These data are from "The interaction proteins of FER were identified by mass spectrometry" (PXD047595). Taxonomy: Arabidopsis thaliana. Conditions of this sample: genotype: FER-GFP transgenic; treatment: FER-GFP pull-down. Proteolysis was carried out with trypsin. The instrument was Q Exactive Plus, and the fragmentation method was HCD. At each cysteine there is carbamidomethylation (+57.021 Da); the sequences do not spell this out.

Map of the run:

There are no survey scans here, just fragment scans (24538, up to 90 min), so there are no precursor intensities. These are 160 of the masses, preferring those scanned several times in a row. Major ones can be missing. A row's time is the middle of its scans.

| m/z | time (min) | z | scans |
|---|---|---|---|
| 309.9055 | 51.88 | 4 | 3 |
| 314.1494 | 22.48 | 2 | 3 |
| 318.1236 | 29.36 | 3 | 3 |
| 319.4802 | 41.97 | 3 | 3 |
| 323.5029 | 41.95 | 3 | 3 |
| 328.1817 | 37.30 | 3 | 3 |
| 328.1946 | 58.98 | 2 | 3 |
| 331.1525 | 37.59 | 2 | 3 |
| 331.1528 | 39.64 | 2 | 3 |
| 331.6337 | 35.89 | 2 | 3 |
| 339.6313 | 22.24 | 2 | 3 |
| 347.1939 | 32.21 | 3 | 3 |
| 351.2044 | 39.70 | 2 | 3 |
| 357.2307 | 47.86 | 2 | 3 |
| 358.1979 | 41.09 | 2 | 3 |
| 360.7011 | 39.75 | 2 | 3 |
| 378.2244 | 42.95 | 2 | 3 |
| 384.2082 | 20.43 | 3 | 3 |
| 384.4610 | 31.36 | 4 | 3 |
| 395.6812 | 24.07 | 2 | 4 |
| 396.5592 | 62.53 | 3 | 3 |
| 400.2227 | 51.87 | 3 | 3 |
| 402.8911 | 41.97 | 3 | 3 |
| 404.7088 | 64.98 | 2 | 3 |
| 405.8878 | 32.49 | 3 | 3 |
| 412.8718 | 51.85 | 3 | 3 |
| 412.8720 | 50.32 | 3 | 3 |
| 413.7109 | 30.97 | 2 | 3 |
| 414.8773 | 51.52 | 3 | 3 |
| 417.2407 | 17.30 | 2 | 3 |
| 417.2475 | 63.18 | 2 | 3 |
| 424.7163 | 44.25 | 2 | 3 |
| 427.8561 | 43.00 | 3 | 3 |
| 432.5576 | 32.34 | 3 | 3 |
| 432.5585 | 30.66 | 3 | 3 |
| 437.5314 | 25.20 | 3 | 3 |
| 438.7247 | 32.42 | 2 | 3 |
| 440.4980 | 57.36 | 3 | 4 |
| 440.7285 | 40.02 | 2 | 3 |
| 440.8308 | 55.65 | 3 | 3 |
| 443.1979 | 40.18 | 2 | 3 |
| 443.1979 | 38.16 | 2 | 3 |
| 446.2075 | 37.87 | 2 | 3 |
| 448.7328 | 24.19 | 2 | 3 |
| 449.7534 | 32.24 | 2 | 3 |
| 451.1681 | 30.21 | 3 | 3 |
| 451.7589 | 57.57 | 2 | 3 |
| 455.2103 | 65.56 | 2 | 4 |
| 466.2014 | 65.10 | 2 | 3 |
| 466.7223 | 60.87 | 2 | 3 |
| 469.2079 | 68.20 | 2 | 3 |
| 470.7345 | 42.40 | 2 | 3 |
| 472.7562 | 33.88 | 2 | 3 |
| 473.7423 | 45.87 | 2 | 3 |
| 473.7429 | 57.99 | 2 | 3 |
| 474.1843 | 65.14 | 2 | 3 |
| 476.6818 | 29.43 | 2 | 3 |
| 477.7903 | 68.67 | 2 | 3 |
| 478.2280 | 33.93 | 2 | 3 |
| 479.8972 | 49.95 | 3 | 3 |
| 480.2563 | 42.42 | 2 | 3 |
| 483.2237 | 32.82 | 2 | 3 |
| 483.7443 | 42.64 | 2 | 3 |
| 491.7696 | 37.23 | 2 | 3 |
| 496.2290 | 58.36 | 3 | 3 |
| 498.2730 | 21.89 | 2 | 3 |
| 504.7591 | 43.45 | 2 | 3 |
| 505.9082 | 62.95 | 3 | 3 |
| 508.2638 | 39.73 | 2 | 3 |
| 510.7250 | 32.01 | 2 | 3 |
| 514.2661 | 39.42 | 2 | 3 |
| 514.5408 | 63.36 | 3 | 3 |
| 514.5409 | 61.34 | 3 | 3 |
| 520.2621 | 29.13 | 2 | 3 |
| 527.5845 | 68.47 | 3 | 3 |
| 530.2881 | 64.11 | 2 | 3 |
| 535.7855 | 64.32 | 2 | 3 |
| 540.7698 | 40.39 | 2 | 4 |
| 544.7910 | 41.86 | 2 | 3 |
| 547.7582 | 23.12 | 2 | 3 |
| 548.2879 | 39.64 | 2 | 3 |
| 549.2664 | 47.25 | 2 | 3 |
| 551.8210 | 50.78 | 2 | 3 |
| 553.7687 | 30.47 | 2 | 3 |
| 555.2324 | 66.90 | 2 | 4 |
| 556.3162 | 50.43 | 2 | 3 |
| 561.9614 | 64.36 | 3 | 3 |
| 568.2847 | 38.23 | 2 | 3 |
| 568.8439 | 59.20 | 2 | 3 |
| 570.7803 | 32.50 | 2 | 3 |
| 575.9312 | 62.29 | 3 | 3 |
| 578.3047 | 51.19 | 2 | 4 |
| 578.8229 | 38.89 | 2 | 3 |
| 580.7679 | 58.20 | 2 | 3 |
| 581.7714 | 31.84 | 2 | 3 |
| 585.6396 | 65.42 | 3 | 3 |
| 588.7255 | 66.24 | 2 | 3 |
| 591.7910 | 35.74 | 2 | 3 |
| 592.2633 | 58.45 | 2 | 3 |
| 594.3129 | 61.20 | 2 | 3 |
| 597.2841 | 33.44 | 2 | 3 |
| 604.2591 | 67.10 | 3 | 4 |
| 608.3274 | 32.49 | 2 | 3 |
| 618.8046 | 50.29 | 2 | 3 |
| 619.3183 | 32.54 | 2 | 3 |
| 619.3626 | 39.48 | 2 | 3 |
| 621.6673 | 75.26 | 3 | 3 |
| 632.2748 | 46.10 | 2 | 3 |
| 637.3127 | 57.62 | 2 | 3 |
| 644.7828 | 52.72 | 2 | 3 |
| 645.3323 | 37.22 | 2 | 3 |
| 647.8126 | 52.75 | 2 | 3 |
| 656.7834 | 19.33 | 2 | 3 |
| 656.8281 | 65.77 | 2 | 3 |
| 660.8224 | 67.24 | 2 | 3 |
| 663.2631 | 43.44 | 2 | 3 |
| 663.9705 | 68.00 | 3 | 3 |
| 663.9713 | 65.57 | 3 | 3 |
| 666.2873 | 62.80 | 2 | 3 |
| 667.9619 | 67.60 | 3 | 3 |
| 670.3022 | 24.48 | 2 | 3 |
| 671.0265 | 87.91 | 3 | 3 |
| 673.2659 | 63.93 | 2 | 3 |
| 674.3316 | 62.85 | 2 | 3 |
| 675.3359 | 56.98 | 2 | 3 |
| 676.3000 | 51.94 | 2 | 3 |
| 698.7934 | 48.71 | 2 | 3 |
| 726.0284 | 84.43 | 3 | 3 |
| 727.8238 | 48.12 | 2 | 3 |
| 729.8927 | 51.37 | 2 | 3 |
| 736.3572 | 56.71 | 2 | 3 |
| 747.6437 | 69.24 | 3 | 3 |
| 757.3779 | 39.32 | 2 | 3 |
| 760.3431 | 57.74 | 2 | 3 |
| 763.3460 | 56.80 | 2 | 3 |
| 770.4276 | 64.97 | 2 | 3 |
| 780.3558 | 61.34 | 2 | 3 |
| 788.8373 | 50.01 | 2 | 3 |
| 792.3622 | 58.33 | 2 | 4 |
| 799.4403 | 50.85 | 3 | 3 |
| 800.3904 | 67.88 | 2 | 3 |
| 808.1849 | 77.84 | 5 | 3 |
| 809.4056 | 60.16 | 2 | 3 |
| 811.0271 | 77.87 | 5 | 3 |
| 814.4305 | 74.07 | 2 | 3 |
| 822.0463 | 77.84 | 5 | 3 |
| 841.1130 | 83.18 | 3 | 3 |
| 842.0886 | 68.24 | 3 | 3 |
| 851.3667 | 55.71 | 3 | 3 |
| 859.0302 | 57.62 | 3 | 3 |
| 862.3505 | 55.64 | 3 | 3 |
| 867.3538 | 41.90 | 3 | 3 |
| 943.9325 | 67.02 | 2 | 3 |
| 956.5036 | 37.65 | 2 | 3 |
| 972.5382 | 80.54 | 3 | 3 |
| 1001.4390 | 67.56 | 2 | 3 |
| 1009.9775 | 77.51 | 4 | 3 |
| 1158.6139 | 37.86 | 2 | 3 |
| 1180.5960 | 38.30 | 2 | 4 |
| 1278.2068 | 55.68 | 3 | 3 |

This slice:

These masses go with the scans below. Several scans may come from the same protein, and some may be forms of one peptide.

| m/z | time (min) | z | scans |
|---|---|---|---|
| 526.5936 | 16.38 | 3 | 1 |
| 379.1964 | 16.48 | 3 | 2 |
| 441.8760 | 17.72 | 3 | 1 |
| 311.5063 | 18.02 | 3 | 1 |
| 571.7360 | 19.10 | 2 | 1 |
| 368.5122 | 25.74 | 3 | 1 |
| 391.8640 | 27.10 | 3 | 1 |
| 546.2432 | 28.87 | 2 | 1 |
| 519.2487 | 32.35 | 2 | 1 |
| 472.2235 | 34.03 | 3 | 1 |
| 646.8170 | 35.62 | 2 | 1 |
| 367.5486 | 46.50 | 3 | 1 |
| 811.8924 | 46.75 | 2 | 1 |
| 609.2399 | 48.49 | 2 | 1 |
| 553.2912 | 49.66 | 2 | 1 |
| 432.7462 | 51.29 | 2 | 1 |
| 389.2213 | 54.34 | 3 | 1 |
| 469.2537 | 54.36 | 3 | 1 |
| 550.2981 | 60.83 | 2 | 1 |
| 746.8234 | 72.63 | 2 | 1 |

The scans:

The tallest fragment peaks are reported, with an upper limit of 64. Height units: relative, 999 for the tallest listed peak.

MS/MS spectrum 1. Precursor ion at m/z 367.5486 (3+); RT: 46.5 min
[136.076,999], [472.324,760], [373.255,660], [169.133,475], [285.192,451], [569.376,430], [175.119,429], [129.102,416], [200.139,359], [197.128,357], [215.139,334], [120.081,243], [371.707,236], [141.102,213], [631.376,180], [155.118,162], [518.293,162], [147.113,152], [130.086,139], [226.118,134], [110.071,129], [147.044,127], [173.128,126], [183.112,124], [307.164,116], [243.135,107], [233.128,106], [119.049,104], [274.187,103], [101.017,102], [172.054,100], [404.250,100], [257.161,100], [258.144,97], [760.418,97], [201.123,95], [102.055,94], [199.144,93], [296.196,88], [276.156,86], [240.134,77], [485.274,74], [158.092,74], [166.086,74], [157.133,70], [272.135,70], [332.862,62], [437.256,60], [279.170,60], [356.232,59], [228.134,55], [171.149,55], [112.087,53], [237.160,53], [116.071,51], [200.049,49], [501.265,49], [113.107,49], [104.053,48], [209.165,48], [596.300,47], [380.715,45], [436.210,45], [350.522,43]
Best hit: NILEINKEK 99%
From: Delta(24)-sterol reductase (DIM, Q39085)
Interpreted peaks:
ion	m/z
y1-H2O	129.102
a2	200.139
y6-H2O++	371.707
y5	631.376
y4	518.293
y1	147.113
y1-NH3	130.086
y3	404.250
y2-H2O	258.144
y6	760.418
Imm-E	102.055
y2	276.156
y7++	437.256
b2	228.134
y4-NH3	501.265
y6++	380.715

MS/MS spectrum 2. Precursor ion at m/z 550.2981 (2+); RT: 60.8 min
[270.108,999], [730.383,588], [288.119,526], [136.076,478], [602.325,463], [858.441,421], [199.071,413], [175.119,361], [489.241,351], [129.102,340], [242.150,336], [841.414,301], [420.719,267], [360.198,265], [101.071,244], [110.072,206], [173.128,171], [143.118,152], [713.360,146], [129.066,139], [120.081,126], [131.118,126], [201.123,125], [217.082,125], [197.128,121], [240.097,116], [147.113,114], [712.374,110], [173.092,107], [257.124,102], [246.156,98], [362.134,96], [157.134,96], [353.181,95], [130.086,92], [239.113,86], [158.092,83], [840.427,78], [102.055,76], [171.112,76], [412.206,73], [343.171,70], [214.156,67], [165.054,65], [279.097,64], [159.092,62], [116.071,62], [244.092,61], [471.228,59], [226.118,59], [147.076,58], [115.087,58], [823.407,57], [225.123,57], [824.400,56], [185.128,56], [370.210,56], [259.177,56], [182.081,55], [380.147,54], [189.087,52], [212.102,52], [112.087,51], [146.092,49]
Best hit: GAIQQLENAR 99%
From: ATP synthase subunit b, chloroplastic (atpF, P56759)
Interpreted peaks:
ion	m/z
y6	730.383
y5	602.325
y7	858.441
y1	175.119
y4	489.241
b3	242.150
y7-NH3	841.414
y7-H2O++	420.719
y3	360.198
a2	101.071
y6-NH3	713.360
b2	129.066
y6-H2O	712.374
int QQ	257.124
y2	246.156
int AI-CO	157.134
b4-NH3	353.181
y1-NH3	158.092
y7-H2O	840.427
Imm-E	102.055
y3-NH3	343.171
a3	214.156
int EN	244.092
y4-H2O	471.228
int AI	185.128
b4	370.210
Imm-R-NH3	112.087

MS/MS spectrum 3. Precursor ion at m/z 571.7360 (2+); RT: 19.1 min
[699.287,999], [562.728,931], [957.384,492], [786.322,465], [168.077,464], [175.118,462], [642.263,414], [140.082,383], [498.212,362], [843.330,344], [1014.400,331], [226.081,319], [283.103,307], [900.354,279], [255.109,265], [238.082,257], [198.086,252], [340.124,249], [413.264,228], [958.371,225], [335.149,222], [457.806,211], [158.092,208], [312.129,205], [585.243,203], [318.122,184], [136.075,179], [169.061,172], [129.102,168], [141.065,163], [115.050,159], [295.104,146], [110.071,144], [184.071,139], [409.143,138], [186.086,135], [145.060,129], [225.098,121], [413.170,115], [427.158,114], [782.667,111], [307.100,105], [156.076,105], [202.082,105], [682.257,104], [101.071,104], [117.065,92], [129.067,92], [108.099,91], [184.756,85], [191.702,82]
Best hit: QGGGGSGGSYCR 99%
From: Glycine-rich protein 3 (GRP3, Q9SL15)
Interpreted peaks:
ion	m/z
y6	699.287
prec-H2O++	562.728
y10	957.384
y7	786.322
b2-H2O	168.077
y1	175.118
y5	642.263
y3	498.212
y8	843.330
y11	1014.400
b3-NH3	226.081
b4-NH3	283.103
y9	900.354
b5-NH3	340.124
y2	335.149
a2	158.092
y4	585.243
y2-NH3	318.122
Imm-Y	136.075
b2-NH3	169.061
int GG	115.050
int GGS-H2O	184.071
b2	186.086
int GS	145.060
b3-H2O	225.098
y8-H2O++	413.170
b6-NH3	427.158
int GGS	202.082
y6-NH3	682.257
a1	101.071
int GS-CO	117.065

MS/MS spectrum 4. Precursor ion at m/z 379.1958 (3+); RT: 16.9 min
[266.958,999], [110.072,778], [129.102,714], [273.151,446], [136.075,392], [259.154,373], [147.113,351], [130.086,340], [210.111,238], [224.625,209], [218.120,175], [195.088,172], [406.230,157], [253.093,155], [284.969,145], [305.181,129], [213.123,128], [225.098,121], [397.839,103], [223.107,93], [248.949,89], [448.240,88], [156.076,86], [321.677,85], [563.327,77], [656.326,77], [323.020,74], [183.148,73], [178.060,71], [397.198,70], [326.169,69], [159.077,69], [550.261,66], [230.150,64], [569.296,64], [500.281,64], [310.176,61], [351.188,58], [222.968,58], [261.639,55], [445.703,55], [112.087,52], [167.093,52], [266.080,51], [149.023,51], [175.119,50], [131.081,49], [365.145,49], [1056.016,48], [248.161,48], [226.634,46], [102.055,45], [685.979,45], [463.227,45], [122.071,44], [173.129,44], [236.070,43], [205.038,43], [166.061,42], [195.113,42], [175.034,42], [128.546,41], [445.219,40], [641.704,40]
Best hit: KVDHSYTGTK 99%
From: 110 kDa U5 small nuclear ribonucleoprotein component CLO (CLO, Q9LNC5) (or a close relative)
Interpreted peaks:
ion	m/z
Imm-H	110.072
y1-H2O	129.102
Imm-Y	136.075
y1	147.113
y1-NH3	130.086
y4	406.230
y3	305.181
y6	656.326
y7++	397.198
b3-NH3	326.169
b5-NH3	550.261
y2-H2O	230.150
y5	569.296
y8-H2O++	445.703
y2	248.161
b4-NH3	463.227

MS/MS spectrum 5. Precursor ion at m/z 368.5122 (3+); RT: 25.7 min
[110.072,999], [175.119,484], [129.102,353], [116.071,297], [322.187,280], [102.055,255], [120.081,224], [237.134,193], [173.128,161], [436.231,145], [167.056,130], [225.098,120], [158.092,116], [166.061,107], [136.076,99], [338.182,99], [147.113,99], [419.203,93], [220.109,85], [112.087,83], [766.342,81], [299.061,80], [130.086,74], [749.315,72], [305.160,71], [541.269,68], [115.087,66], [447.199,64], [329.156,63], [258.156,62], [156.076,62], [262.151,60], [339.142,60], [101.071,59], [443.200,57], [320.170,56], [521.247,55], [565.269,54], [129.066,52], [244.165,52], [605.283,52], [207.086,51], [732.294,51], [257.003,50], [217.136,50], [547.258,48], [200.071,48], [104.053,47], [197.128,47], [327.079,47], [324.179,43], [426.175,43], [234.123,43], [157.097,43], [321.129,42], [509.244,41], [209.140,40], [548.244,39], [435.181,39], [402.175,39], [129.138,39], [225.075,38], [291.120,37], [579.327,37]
Best hit: TVHSNENFR 99%
From: Thylakoid lumenal protein TL20.3, chloroplastic (TL20.3, Q8H1Q1)
Interpreted peaks:
ion	m/z
Imm-H	110.072
y1	175.119
y2	322.187
Imm-E	102.055
Imm-F	120.081
int VH	237.134
a2	173.128
y3	436.231
int HS	225.098
y1-NH3	158.092
b3	338.182
y3-NH3	419.203
Imm-R-NH3	112.087
y6	766.342
y6-NH3	749.315
y2-NH3	305.160
int HSN	339.142
y7-H2O++	443.200
b3-H2O	320.170
b5-H2O	521.247
y4	565.269
int HS-H2O	207.086
y4-H2O	547.258
int HSN-H2O	321.129
int VH-CO	209.140
y4-NH3	548.244

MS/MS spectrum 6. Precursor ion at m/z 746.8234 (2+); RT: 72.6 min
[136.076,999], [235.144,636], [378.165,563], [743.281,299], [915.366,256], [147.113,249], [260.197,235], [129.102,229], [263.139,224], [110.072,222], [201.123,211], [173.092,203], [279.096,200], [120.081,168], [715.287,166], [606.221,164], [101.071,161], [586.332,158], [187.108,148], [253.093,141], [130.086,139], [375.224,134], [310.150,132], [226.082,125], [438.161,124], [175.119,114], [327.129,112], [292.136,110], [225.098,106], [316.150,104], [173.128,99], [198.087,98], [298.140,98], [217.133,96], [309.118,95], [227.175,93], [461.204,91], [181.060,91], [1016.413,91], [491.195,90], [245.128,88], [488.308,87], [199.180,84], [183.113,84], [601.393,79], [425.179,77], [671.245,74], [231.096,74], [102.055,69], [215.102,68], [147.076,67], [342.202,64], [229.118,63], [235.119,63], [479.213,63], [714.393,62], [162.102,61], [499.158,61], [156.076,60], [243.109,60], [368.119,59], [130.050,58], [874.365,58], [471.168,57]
Best hit: VYDVTPFMDDHPG 99%
From: Cytochrome b5 isoform E (CYTB5-E, Q42342)
Interpreted peaks:
ion	m/z
Imm-Y	136.076
a2	235.144
b3	378.165
int PFMDDH	743.281
y8	915.366
b2	263.139
Imm-H	110.072
y2	173.092
Imm-F	120.081
int PFMDD	606.221
y3	310.150
int DVT	316.150
int DVT-H2O	298.140
y9	1016.413
int PFMD	491.195
b2-H2O	245.128
y4	425.179
y6	671.245
int YDVT	479.213
int MDDH	499.158
int DDH	368.119

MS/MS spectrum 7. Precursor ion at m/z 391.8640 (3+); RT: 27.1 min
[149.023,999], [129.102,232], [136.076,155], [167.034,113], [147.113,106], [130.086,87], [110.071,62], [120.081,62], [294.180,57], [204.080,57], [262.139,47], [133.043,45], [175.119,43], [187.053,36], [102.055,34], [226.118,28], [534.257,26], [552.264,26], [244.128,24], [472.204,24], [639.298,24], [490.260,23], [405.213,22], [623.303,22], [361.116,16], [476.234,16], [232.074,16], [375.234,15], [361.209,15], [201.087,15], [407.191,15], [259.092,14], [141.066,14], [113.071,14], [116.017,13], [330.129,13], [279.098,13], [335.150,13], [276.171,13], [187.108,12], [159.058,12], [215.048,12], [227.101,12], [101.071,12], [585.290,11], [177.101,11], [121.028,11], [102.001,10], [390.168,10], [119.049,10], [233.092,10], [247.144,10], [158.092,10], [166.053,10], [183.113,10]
Best hit: KYDKYDVDK 98%
From: Syntaxin-71 (SYP71, Q9SF29)
Interpreted peaks:
ion	m/z
y1-H2O	129.102
Imm-Y	136.076
y1	147.113
y1-NH3	130.086
y2	262.139
y2-H2O	244.128
y5	639.298
y4	476.234
y3	361.209
b3	407.191
b3-NH3	390.168

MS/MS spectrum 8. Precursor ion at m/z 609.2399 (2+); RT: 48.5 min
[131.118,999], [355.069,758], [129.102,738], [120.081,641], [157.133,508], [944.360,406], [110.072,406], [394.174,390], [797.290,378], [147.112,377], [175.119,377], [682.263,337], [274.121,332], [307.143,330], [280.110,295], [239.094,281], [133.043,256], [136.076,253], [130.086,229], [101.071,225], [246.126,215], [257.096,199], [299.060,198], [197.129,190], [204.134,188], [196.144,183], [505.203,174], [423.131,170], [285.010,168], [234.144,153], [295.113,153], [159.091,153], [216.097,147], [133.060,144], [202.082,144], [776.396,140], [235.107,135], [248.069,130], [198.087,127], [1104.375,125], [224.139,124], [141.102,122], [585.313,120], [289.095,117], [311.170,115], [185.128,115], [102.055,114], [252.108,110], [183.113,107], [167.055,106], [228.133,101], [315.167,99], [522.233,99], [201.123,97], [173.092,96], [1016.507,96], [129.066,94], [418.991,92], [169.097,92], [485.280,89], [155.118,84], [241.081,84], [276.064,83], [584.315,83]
Best hit: LCFDCQSCK 99%
From: Tetraspanin-8 (TET8, Q8S8Q6)
Interpreted peaks:
ion	m/z
y1-H2O	129.102
Imm-F	120.081
y7	944.360
y3	394.174
y6	797.290
y1	147.112
y5	682.263
b2	274.121
y2	307.143
Imm-C(cam)	133.043
y1-NH3	130.086
Imm-Q	101.071
a2	246.126
y4-NH3	505.203
int CFD	423.131
y4	522.233

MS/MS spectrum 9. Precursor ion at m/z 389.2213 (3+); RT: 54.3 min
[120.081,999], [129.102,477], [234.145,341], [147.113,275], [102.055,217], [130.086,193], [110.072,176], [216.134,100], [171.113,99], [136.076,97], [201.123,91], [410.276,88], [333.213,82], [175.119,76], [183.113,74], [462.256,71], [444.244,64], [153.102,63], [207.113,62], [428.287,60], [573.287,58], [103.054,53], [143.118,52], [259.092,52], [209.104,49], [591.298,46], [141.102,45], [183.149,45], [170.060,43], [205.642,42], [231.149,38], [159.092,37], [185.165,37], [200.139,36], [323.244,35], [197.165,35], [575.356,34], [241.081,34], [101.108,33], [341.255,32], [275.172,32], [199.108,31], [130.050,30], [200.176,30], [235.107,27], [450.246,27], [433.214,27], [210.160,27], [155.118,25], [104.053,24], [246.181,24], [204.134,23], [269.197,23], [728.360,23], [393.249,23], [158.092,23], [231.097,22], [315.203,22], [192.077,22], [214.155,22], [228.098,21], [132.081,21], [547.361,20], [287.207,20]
Best hit: KVLSFEEVSK 99%
From: Cytochrome b5 isoform E (CYTB5-E, Q42342)
Interpreted peaks:
ion	m/z
Imm-F	120.081
y1-H2O	129.102
y2	234.145
y1	147.113
Imm-E	102.055
y1-NH3	130.086
y2-H2O	216.134
int LS	201.123
b4-H2O	410.276
y3	333.213
int LS-H2O	183.113
y4	462.256
y4-H2O	444.244
int SF-CO	207.113
b4	428.287
y5-H2O	573.287
int EE	259.092
y5	591.298
b4-H2O++	205.642
b3-H2O	323.244
b5	575.356
int EE-H2O	241.081
a1	101.108
b3	341.255
a2	200.176
int SF	235.107
b2-H2O	210.160
int EE-CO	231.097
y3-H2O	315.203
a5	547.361

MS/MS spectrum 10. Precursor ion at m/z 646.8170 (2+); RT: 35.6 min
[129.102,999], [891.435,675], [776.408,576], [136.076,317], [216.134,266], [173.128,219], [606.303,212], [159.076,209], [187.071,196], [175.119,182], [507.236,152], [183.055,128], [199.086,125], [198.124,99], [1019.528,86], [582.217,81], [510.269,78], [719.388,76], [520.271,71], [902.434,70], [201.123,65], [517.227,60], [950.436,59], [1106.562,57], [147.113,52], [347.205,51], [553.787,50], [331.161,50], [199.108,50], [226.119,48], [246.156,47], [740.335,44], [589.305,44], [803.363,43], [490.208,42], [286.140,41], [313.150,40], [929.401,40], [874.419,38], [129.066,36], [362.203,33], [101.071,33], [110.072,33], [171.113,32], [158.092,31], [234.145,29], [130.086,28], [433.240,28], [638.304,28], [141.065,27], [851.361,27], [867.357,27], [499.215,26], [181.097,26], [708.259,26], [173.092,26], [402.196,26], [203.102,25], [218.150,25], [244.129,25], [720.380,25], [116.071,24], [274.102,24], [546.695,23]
Best hit: DASKDGLVCTAR 99%
From: Delta(24)-sterol reductase (DIM, Q39085)
Interpreted peaks:
ion	m/z
y8	891.435
y7	776.408
int SK	216.134
y5	606.303
a2	159.076
b2	187.071
y1	175.119
y4	507.236
int SK-H2O	198.124
y9	1019.528
y9++	510.269
y6	719.388
b5	517.227
y10	1106.562
y3	347.205
y10++	553.787
int SKD	331.161
y2	246.156
y11++	589.305
y4-NH3	490.208
int DGL	286.140
int SKD-H2O	313.150
b9-NH3	929.401
y8-NH3	874.419
int GL	171.113
y1-NH3	158.092
prec-NH3++	638.304
b5-H2O	499.215
int TA	173.092
b4	402.196
int KD	244.129
b3	274.102

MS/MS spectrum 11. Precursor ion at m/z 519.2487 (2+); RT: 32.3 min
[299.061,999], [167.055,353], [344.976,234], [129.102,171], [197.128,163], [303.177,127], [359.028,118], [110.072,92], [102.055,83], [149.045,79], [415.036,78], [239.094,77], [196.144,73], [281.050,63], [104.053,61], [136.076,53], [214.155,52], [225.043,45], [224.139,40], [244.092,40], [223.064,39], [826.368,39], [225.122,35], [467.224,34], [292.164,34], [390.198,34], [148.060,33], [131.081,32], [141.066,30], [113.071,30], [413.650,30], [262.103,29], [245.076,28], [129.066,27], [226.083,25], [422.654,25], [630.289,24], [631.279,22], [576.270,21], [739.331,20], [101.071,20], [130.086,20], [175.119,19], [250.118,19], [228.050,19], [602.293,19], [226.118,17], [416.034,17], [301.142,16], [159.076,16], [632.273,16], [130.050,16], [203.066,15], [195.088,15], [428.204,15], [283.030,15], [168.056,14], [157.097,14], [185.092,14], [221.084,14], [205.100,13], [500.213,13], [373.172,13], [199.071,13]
Best hit: QLENYKNE 40%; anything else 60%
From: ATP synthase subunit b, chloroplastic (atpF, P56759), if the peptide is right
Interpreted peaks:
ion	m/z
Imm-E	102.055
Imm-Y	136.076
a2	214.155
b2-H2O	224.139
y2-H2O	244.092
b2-NH3	225.122
b4-H2O	467.224
y3	390.198
y1	148.060
y2	262.103
y2-NH3	245.076
b5-H2O	630.289
b5-NH3	631.279
a1	101.071
y1-H2O	130.050
y3-NH3	373.172

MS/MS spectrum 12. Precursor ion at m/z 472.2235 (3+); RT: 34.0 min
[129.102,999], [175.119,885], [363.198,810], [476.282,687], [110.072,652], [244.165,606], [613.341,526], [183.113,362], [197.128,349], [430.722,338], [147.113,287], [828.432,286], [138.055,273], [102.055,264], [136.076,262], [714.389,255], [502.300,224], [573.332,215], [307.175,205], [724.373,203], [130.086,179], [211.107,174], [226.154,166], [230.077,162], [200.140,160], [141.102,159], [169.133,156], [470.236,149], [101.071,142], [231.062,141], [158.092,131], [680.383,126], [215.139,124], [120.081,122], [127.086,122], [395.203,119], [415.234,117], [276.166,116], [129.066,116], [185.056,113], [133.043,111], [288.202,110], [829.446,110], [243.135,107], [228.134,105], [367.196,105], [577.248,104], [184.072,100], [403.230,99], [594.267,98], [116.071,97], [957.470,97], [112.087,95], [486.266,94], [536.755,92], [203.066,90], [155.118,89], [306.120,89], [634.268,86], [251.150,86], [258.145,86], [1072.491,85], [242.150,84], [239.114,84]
Best hit: LNDDENTHISTR 99%
From: Probable LRR receptor-like serine/threonine-protein kinase At1g53430 (At1g53430, C0LGG8)
Interpreted peaks:
ion	m/z
y1	175.119
y3	363.198
y4	476.282
Imm-H	110.072
y5	613.341
y7	828.432
Imm-E	102.055
y6	714.389
y5++	307.175
b2-NH3	211.107
a2	200.140
y8-H2O++	470.236
y1-NH3	158.092
y2	276.166
b2	228.134
y10++	594.267
y8	957.470
Imm-R-NH3	112.087
y9++	536.755
y9	1072.491

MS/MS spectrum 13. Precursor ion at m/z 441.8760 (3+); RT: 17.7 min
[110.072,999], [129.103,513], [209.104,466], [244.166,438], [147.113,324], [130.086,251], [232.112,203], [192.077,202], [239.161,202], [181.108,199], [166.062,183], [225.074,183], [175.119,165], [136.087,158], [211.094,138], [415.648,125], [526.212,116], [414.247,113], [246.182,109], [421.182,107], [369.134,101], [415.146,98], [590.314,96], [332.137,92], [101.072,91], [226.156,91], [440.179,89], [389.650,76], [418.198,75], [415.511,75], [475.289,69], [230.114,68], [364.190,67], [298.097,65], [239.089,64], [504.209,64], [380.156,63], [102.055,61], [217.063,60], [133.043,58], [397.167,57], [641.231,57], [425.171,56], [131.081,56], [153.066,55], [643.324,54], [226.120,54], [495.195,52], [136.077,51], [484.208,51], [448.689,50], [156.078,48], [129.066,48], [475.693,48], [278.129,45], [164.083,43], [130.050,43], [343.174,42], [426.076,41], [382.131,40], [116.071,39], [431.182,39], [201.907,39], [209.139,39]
Best hit: AHCVEHDTQVK 99%
From: Protease Do-like 2, chloroplastic (DEGP2, O82261)
Interpreted peaks:
ion	m/z
Imm-H	110.072
y1-H2O	129.103
b2	209.104
y1	147.113
y1-NH3	130.086
a2	181.108
int HCVE	526.212
y2	246.182
b3	369.134
y5	590.314
Imm-Q	101.072
y10+++	418.198
y4	475.289
y6++	364.190
Imm-E	102.055
Imm-C(cam)	133.043
int HCV	397.167
b7++	425.171
b8++	475.693

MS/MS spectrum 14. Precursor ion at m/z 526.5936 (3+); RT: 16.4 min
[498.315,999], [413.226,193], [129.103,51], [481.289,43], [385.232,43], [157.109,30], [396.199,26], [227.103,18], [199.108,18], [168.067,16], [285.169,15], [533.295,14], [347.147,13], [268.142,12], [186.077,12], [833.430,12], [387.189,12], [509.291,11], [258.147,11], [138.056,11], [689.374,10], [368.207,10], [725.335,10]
Best hit: KPEESSSGSGVKEEK 90%
From: Protein PLASTID MOVEMENT IMPAIRED 1 (PMI1, Q9C8E6)
Interpreted peaks:
ion	m/z
y1-H2O	129.103
y4	533.295
y8	833.430
y3-H2O	387.189
y2-H2O	258.147
y6	689.374
y14++	725.335

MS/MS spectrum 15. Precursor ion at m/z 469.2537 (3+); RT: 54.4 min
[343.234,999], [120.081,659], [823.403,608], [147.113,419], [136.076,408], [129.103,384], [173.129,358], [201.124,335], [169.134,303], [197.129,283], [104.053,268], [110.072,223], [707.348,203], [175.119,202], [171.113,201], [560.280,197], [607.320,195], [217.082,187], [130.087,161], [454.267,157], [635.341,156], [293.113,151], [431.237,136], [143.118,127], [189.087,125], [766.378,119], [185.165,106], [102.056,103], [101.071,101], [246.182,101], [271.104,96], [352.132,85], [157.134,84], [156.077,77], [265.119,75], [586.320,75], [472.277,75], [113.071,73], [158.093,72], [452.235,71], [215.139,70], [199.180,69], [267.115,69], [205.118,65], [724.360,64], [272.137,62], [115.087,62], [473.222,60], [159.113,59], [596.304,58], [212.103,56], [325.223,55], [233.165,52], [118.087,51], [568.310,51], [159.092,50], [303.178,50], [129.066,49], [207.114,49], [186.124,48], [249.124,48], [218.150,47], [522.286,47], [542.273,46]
Best hit: KNETILFEQQR 99%
From: ATP synthase subunit b, chloroplastic (atpF, P56759)
Interpreted peaks:
ion	m/z
Imm-F	120.081
y5	707.348
y1	175.119
y4	560.280
b10-H2O++	607.320
y3	431.237
Imm-E	102.056
Imm-Q	101.071
b5	586.320
b2-H2O++	113.071
y1-NH3	158.093
b5-H2O	568.310
y2	303.178
y4-H2O	542.273

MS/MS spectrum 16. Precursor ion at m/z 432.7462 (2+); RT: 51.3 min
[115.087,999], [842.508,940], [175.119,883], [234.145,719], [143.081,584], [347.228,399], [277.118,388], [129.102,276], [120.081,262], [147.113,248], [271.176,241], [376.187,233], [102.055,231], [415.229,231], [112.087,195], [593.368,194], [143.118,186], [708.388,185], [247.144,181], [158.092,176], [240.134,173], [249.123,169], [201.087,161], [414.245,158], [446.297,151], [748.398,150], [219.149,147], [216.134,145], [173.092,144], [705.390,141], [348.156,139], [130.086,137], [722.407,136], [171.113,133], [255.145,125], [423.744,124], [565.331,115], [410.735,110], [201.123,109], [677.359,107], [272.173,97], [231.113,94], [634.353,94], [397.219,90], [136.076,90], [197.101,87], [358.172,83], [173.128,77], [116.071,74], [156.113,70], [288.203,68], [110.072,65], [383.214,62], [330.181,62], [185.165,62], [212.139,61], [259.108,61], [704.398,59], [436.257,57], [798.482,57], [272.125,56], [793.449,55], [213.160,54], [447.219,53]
Best hit: AAEFVISK 99%
From: NADH dehydrogenase [ubiquinone] iron-sulfur protein 7, mitochondrial (At5g11770, Q42577)
Interpreted peaks:
ion	m/z
a2	115.087
y2	234.145
b2	143.081
y3	347.228
y1-H2O	129.102
Imm-F	120.081
y1	147.113
int EFV	376.187
Imm-E	102.055
y5	593.368
y4	446.297
y2-H2O	216.134
int AEF	348.156
y1-NH3	130.086
y6	722.407
y6-H2O	704.398
b3	272.125
y7	793.449

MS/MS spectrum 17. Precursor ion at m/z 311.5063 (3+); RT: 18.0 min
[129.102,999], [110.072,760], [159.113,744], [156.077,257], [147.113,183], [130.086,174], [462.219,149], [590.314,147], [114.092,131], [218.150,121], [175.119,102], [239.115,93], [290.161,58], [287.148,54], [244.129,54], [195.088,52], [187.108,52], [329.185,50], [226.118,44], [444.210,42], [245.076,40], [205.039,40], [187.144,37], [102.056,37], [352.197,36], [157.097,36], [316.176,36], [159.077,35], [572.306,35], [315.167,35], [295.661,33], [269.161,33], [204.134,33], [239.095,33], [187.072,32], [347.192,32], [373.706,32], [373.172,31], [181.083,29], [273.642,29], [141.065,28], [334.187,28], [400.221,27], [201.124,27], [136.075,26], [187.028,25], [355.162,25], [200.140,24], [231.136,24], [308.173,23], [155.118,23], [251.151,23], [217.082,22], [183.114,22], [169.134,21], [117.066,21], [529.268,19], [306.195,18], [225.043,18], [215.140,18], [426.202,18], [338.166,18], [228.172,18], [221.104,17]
Best hit: SVGVKDEAK 99%
From: Long chain acyl-CoA synthetase 4 (LACS4, Q9T0A0)
Interpreted peaks:
ion	m/z
y1-H2O	129.102
a2	159.113
y1	147.113
y1-NH3	130.086
y4	462.219
y5	590.314
y2	218.150
y5-NH3++	287.148
b3	244.129
b2	187.108
y3-H2O	329.185
b3-H2O	226.118
y4-H2O	444.210
Imm-E	102.056
y5-H2O	572.306
y5++	295.661
y3	347.192
y7++	373.706
int KDE	373.172
int GVKD	400.221
y2-NH3	201.124
int KDE-H2O	355.162
y2-H2O	200.140

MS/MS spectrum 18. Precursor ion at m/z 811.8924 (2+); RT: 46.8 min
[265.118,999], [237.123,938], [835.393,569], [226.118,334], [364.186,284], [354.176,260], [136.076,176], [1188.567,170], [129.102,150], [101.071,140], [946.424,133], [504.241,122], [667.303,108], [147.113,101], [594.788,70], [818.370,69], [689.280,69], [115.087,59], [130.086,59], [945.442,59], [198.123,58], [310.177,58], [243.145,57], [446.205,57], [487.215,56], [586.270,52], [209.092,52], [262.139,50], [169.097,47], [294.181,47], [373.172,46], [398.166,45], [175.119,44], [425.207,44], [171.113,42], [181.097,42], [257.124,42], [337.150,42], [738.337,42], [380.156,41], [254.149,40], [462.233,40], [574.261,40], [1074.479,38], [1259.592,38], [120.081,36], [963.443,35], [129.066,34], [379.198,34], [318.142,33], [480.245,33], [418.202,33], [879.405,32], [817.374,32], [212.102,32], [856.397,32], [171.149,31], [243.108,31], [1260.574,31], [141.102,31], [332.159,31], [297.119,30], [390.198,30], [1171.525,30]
Best hit: TYVAPQQPAYNQDK 99%
From: Cytochrome b5 isoform E (CYTB5-E, Q42342)
Interpreted peaks:
ion	m/z
b2	265.118
a2	237.123
y7	835.393
int PQ	226.118
b3	364.186
int PQQ	354.176
Imm-Y	136.076
y10	1188.567
y1-H2O	129.102
Imm-Q	101.071
y8-NH3	946.424
y4	504.241
y5	667.303
y1	147.113
y10++	594.788
y7-NH3	818.370
y1-NH3	130.086
y8-H2O	945.442
int PQ-CO	198.123
int PAYN	446.205
y4-NH3	487.215
y10-NH3++	586.270
y2	262.139
int AP	169.097
y3-NH3	373.172
int VA	171.113
int QQ	257.124
y6	738.337
int PAYNQ	574.261
y9-NH3	1074.479
y11	1259.592
y8	963.443
y7++	418.202
y7-H2O	817.374
int NQ	243.108
int AP-CO	141.102
int PAY	332.159
y3	390.198
y10-NH3	1171.525

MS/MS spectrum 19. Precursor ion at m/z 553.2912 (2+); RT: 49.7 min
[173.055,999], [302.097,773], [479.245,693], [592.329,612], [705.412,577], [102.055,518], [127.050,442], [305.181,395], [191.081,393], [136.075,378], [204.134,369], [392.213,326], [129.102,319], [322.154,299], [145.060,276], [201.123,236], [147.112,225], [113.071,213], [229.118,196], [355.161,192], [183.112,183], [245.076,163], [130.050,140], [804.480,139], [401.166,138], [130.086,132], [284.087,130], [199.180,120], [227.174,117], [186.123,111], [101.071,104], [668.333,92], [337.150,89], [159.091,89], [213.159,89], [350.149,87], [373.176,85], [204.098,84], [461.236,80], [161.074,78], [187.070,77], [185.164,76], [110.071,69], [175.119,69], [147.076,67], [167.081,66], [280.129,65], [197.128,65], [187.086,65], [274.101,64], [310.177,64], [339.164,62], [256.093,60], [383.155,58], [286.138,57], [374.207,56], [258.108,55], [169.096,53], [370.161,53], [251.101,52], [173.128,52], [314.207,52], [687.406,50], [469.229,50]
Best hit: GDEVLLSSTGK 99%
From: Cytochrome b5 isoform E (CYTB5-E, Q42342)
Interpreted peaks:
ion	m/z
b2	173.055
b3	302.097
y5	479.245
y6	592.329
y7	705.412
Imm-E	102.055
y3	305.181
y2	204.134
y4	392.213
y1-H2O	129.102
a2	145.060
int LS	201.123
y1	147.112
int EV	229.118
int LS-H2O	183.112
int DE	245.076
y8	804.480
b4	401.166
y1-NH3	130.086
b3-H2O	284.087
int LL-CO	199.180
int LL	227.174
y2-H2O	186.123
int VL	213.159
y5-H2O	461.236
int VL-CO	185.164
a3	274.101
b4-H2O	383.155
int LS-CO	173.128
int LLS	314.207
y7-H2O	687.406

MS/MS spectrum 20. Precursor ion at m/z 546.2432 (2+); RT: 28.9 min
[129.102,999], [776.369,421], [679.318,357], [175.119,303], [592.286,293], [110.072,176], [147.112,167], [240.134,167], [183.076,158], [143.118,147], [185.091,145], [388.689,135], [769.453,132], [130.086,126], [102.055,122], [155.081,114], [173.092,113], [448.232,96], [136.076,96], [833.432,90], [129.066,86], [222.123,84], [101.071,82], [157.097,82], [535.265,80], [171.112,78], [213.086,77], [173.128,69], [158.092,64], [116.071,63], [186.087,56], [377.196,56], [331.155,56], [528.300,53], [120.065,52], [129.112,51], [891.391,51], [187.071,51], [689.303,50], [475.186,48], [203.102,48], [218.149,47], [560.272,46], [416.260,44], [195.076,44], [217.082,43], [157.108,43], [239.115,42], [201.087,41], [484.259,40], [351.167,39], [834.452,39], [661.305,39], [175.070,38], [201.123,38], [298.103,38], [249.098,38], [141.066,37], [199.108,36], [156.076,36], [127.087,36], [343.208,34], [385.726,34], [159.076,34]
Best hit: EADPSGSAAMR 99%
From: Probable LRR receptor-like serine/threonine-protein kinase At1g53430 (At1g53430, C0LGG8) (or a close relative)
Interpreted peaks:
ion	m/z
y8	776.369
y7	679.318
y1	175.119
y6	592.286
b2-H2O	183.076
y8++	388.689
a1	102.055
a2	173.092
y4	448.232
y5	535.265
y1-NH3	158.092
y3	377.196
y7-H2O++	331.155
Imm-R	129.112
y9	891.391
y1-H2O	157.108
b2	201.087
y7-H2O	661.305
b3-H2O	298.103

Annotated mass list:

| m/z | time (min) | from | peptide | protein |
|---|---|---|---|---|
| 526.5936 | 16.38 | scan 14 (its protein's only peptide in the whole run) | KPEESSSGSGVKEEK | PMI1 (rests on one peptide) |
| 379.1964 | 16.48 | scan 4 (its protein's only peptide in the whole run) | KVDHSYTGTK | CLO (or a close relative) (rests on one peptide) |
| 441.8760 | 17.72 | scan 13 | AHCVEHDTQVK | DEGP2 |
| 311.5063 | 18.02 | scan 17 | SVGVKDEAK | LACS4 |
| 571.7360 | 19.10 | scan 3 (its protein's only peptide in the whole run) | QGGGGSGGSYCR | GRP3 (rests on one peptide) |
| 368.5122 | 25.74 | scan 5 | TVHSNENFR | TL20.3 |
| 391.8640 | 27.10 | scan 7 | KYDKYDVDK | SYP71 |
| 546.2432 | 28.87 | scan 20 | EADPSGSAAMR | At1g53430 (or a close relative) |
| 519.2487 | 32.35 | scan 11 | QLENYKNE (only a guess) | atpF, if the peptide is right |
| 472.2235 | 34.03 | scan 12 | LNDDENTHISTR | At1g53430 |
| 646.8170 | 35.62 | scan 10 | DASKDGLVCTAR | DIM |
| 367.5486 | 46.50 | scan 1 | NILEINKEK | DIM |
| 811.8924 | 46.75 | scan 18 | TYVAPQQPAYNQDK | CYTB5-E |
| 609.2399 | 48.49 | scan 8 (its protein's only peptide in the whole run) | LCFDCQSCK | TET8 (rests on one peptide) |
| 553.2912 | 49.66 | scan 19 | GDEVLLSSTGK | CYTB5-E |
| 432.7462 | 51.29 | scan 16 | AAEFVISK | At5g11770 |
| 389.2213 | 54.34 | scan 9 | KVLSFEEVSK | CYTB5-E |
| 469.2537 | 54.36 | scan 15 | KNETILFEQQR | atpF |
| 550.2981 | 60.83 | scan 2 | GAIQQLENAR | atpF |
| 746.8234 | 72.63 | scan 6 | VYDVTPFMDDHPG | CYTB5-E |

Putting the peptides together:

- Scans 1 and 10: 2 peptides of Delta(24)-sterol reductase (DIM, Q39085). These scans cover residues 78-89 and 117-125 of its 561 residues.
- Scans 2 and 15: 2 peptides of ATP synthase subunit b, chloroplastic (atpF, P56759). These scans cover residues 73-82 and 125-135 of its 184 residues. Scan 11 may belong here too.
- Scans 6, 9, 18 and 19: 4 peptides of Cytochrome b5 isoform E (CYTB5-E, Q42342). These scans cover residues 6-15, 30-53 and 90-103 of its 134 residues.
- Scans 12 and 20: 2 peptides of Probable LRR receptor-like serine/threonine-protein kinase At1g53430 (At1g53430, C0LGG8). These scans cover residues 819-830 and 954-964 of its 1038 residues. 1 of the peptides could also come from a close relative.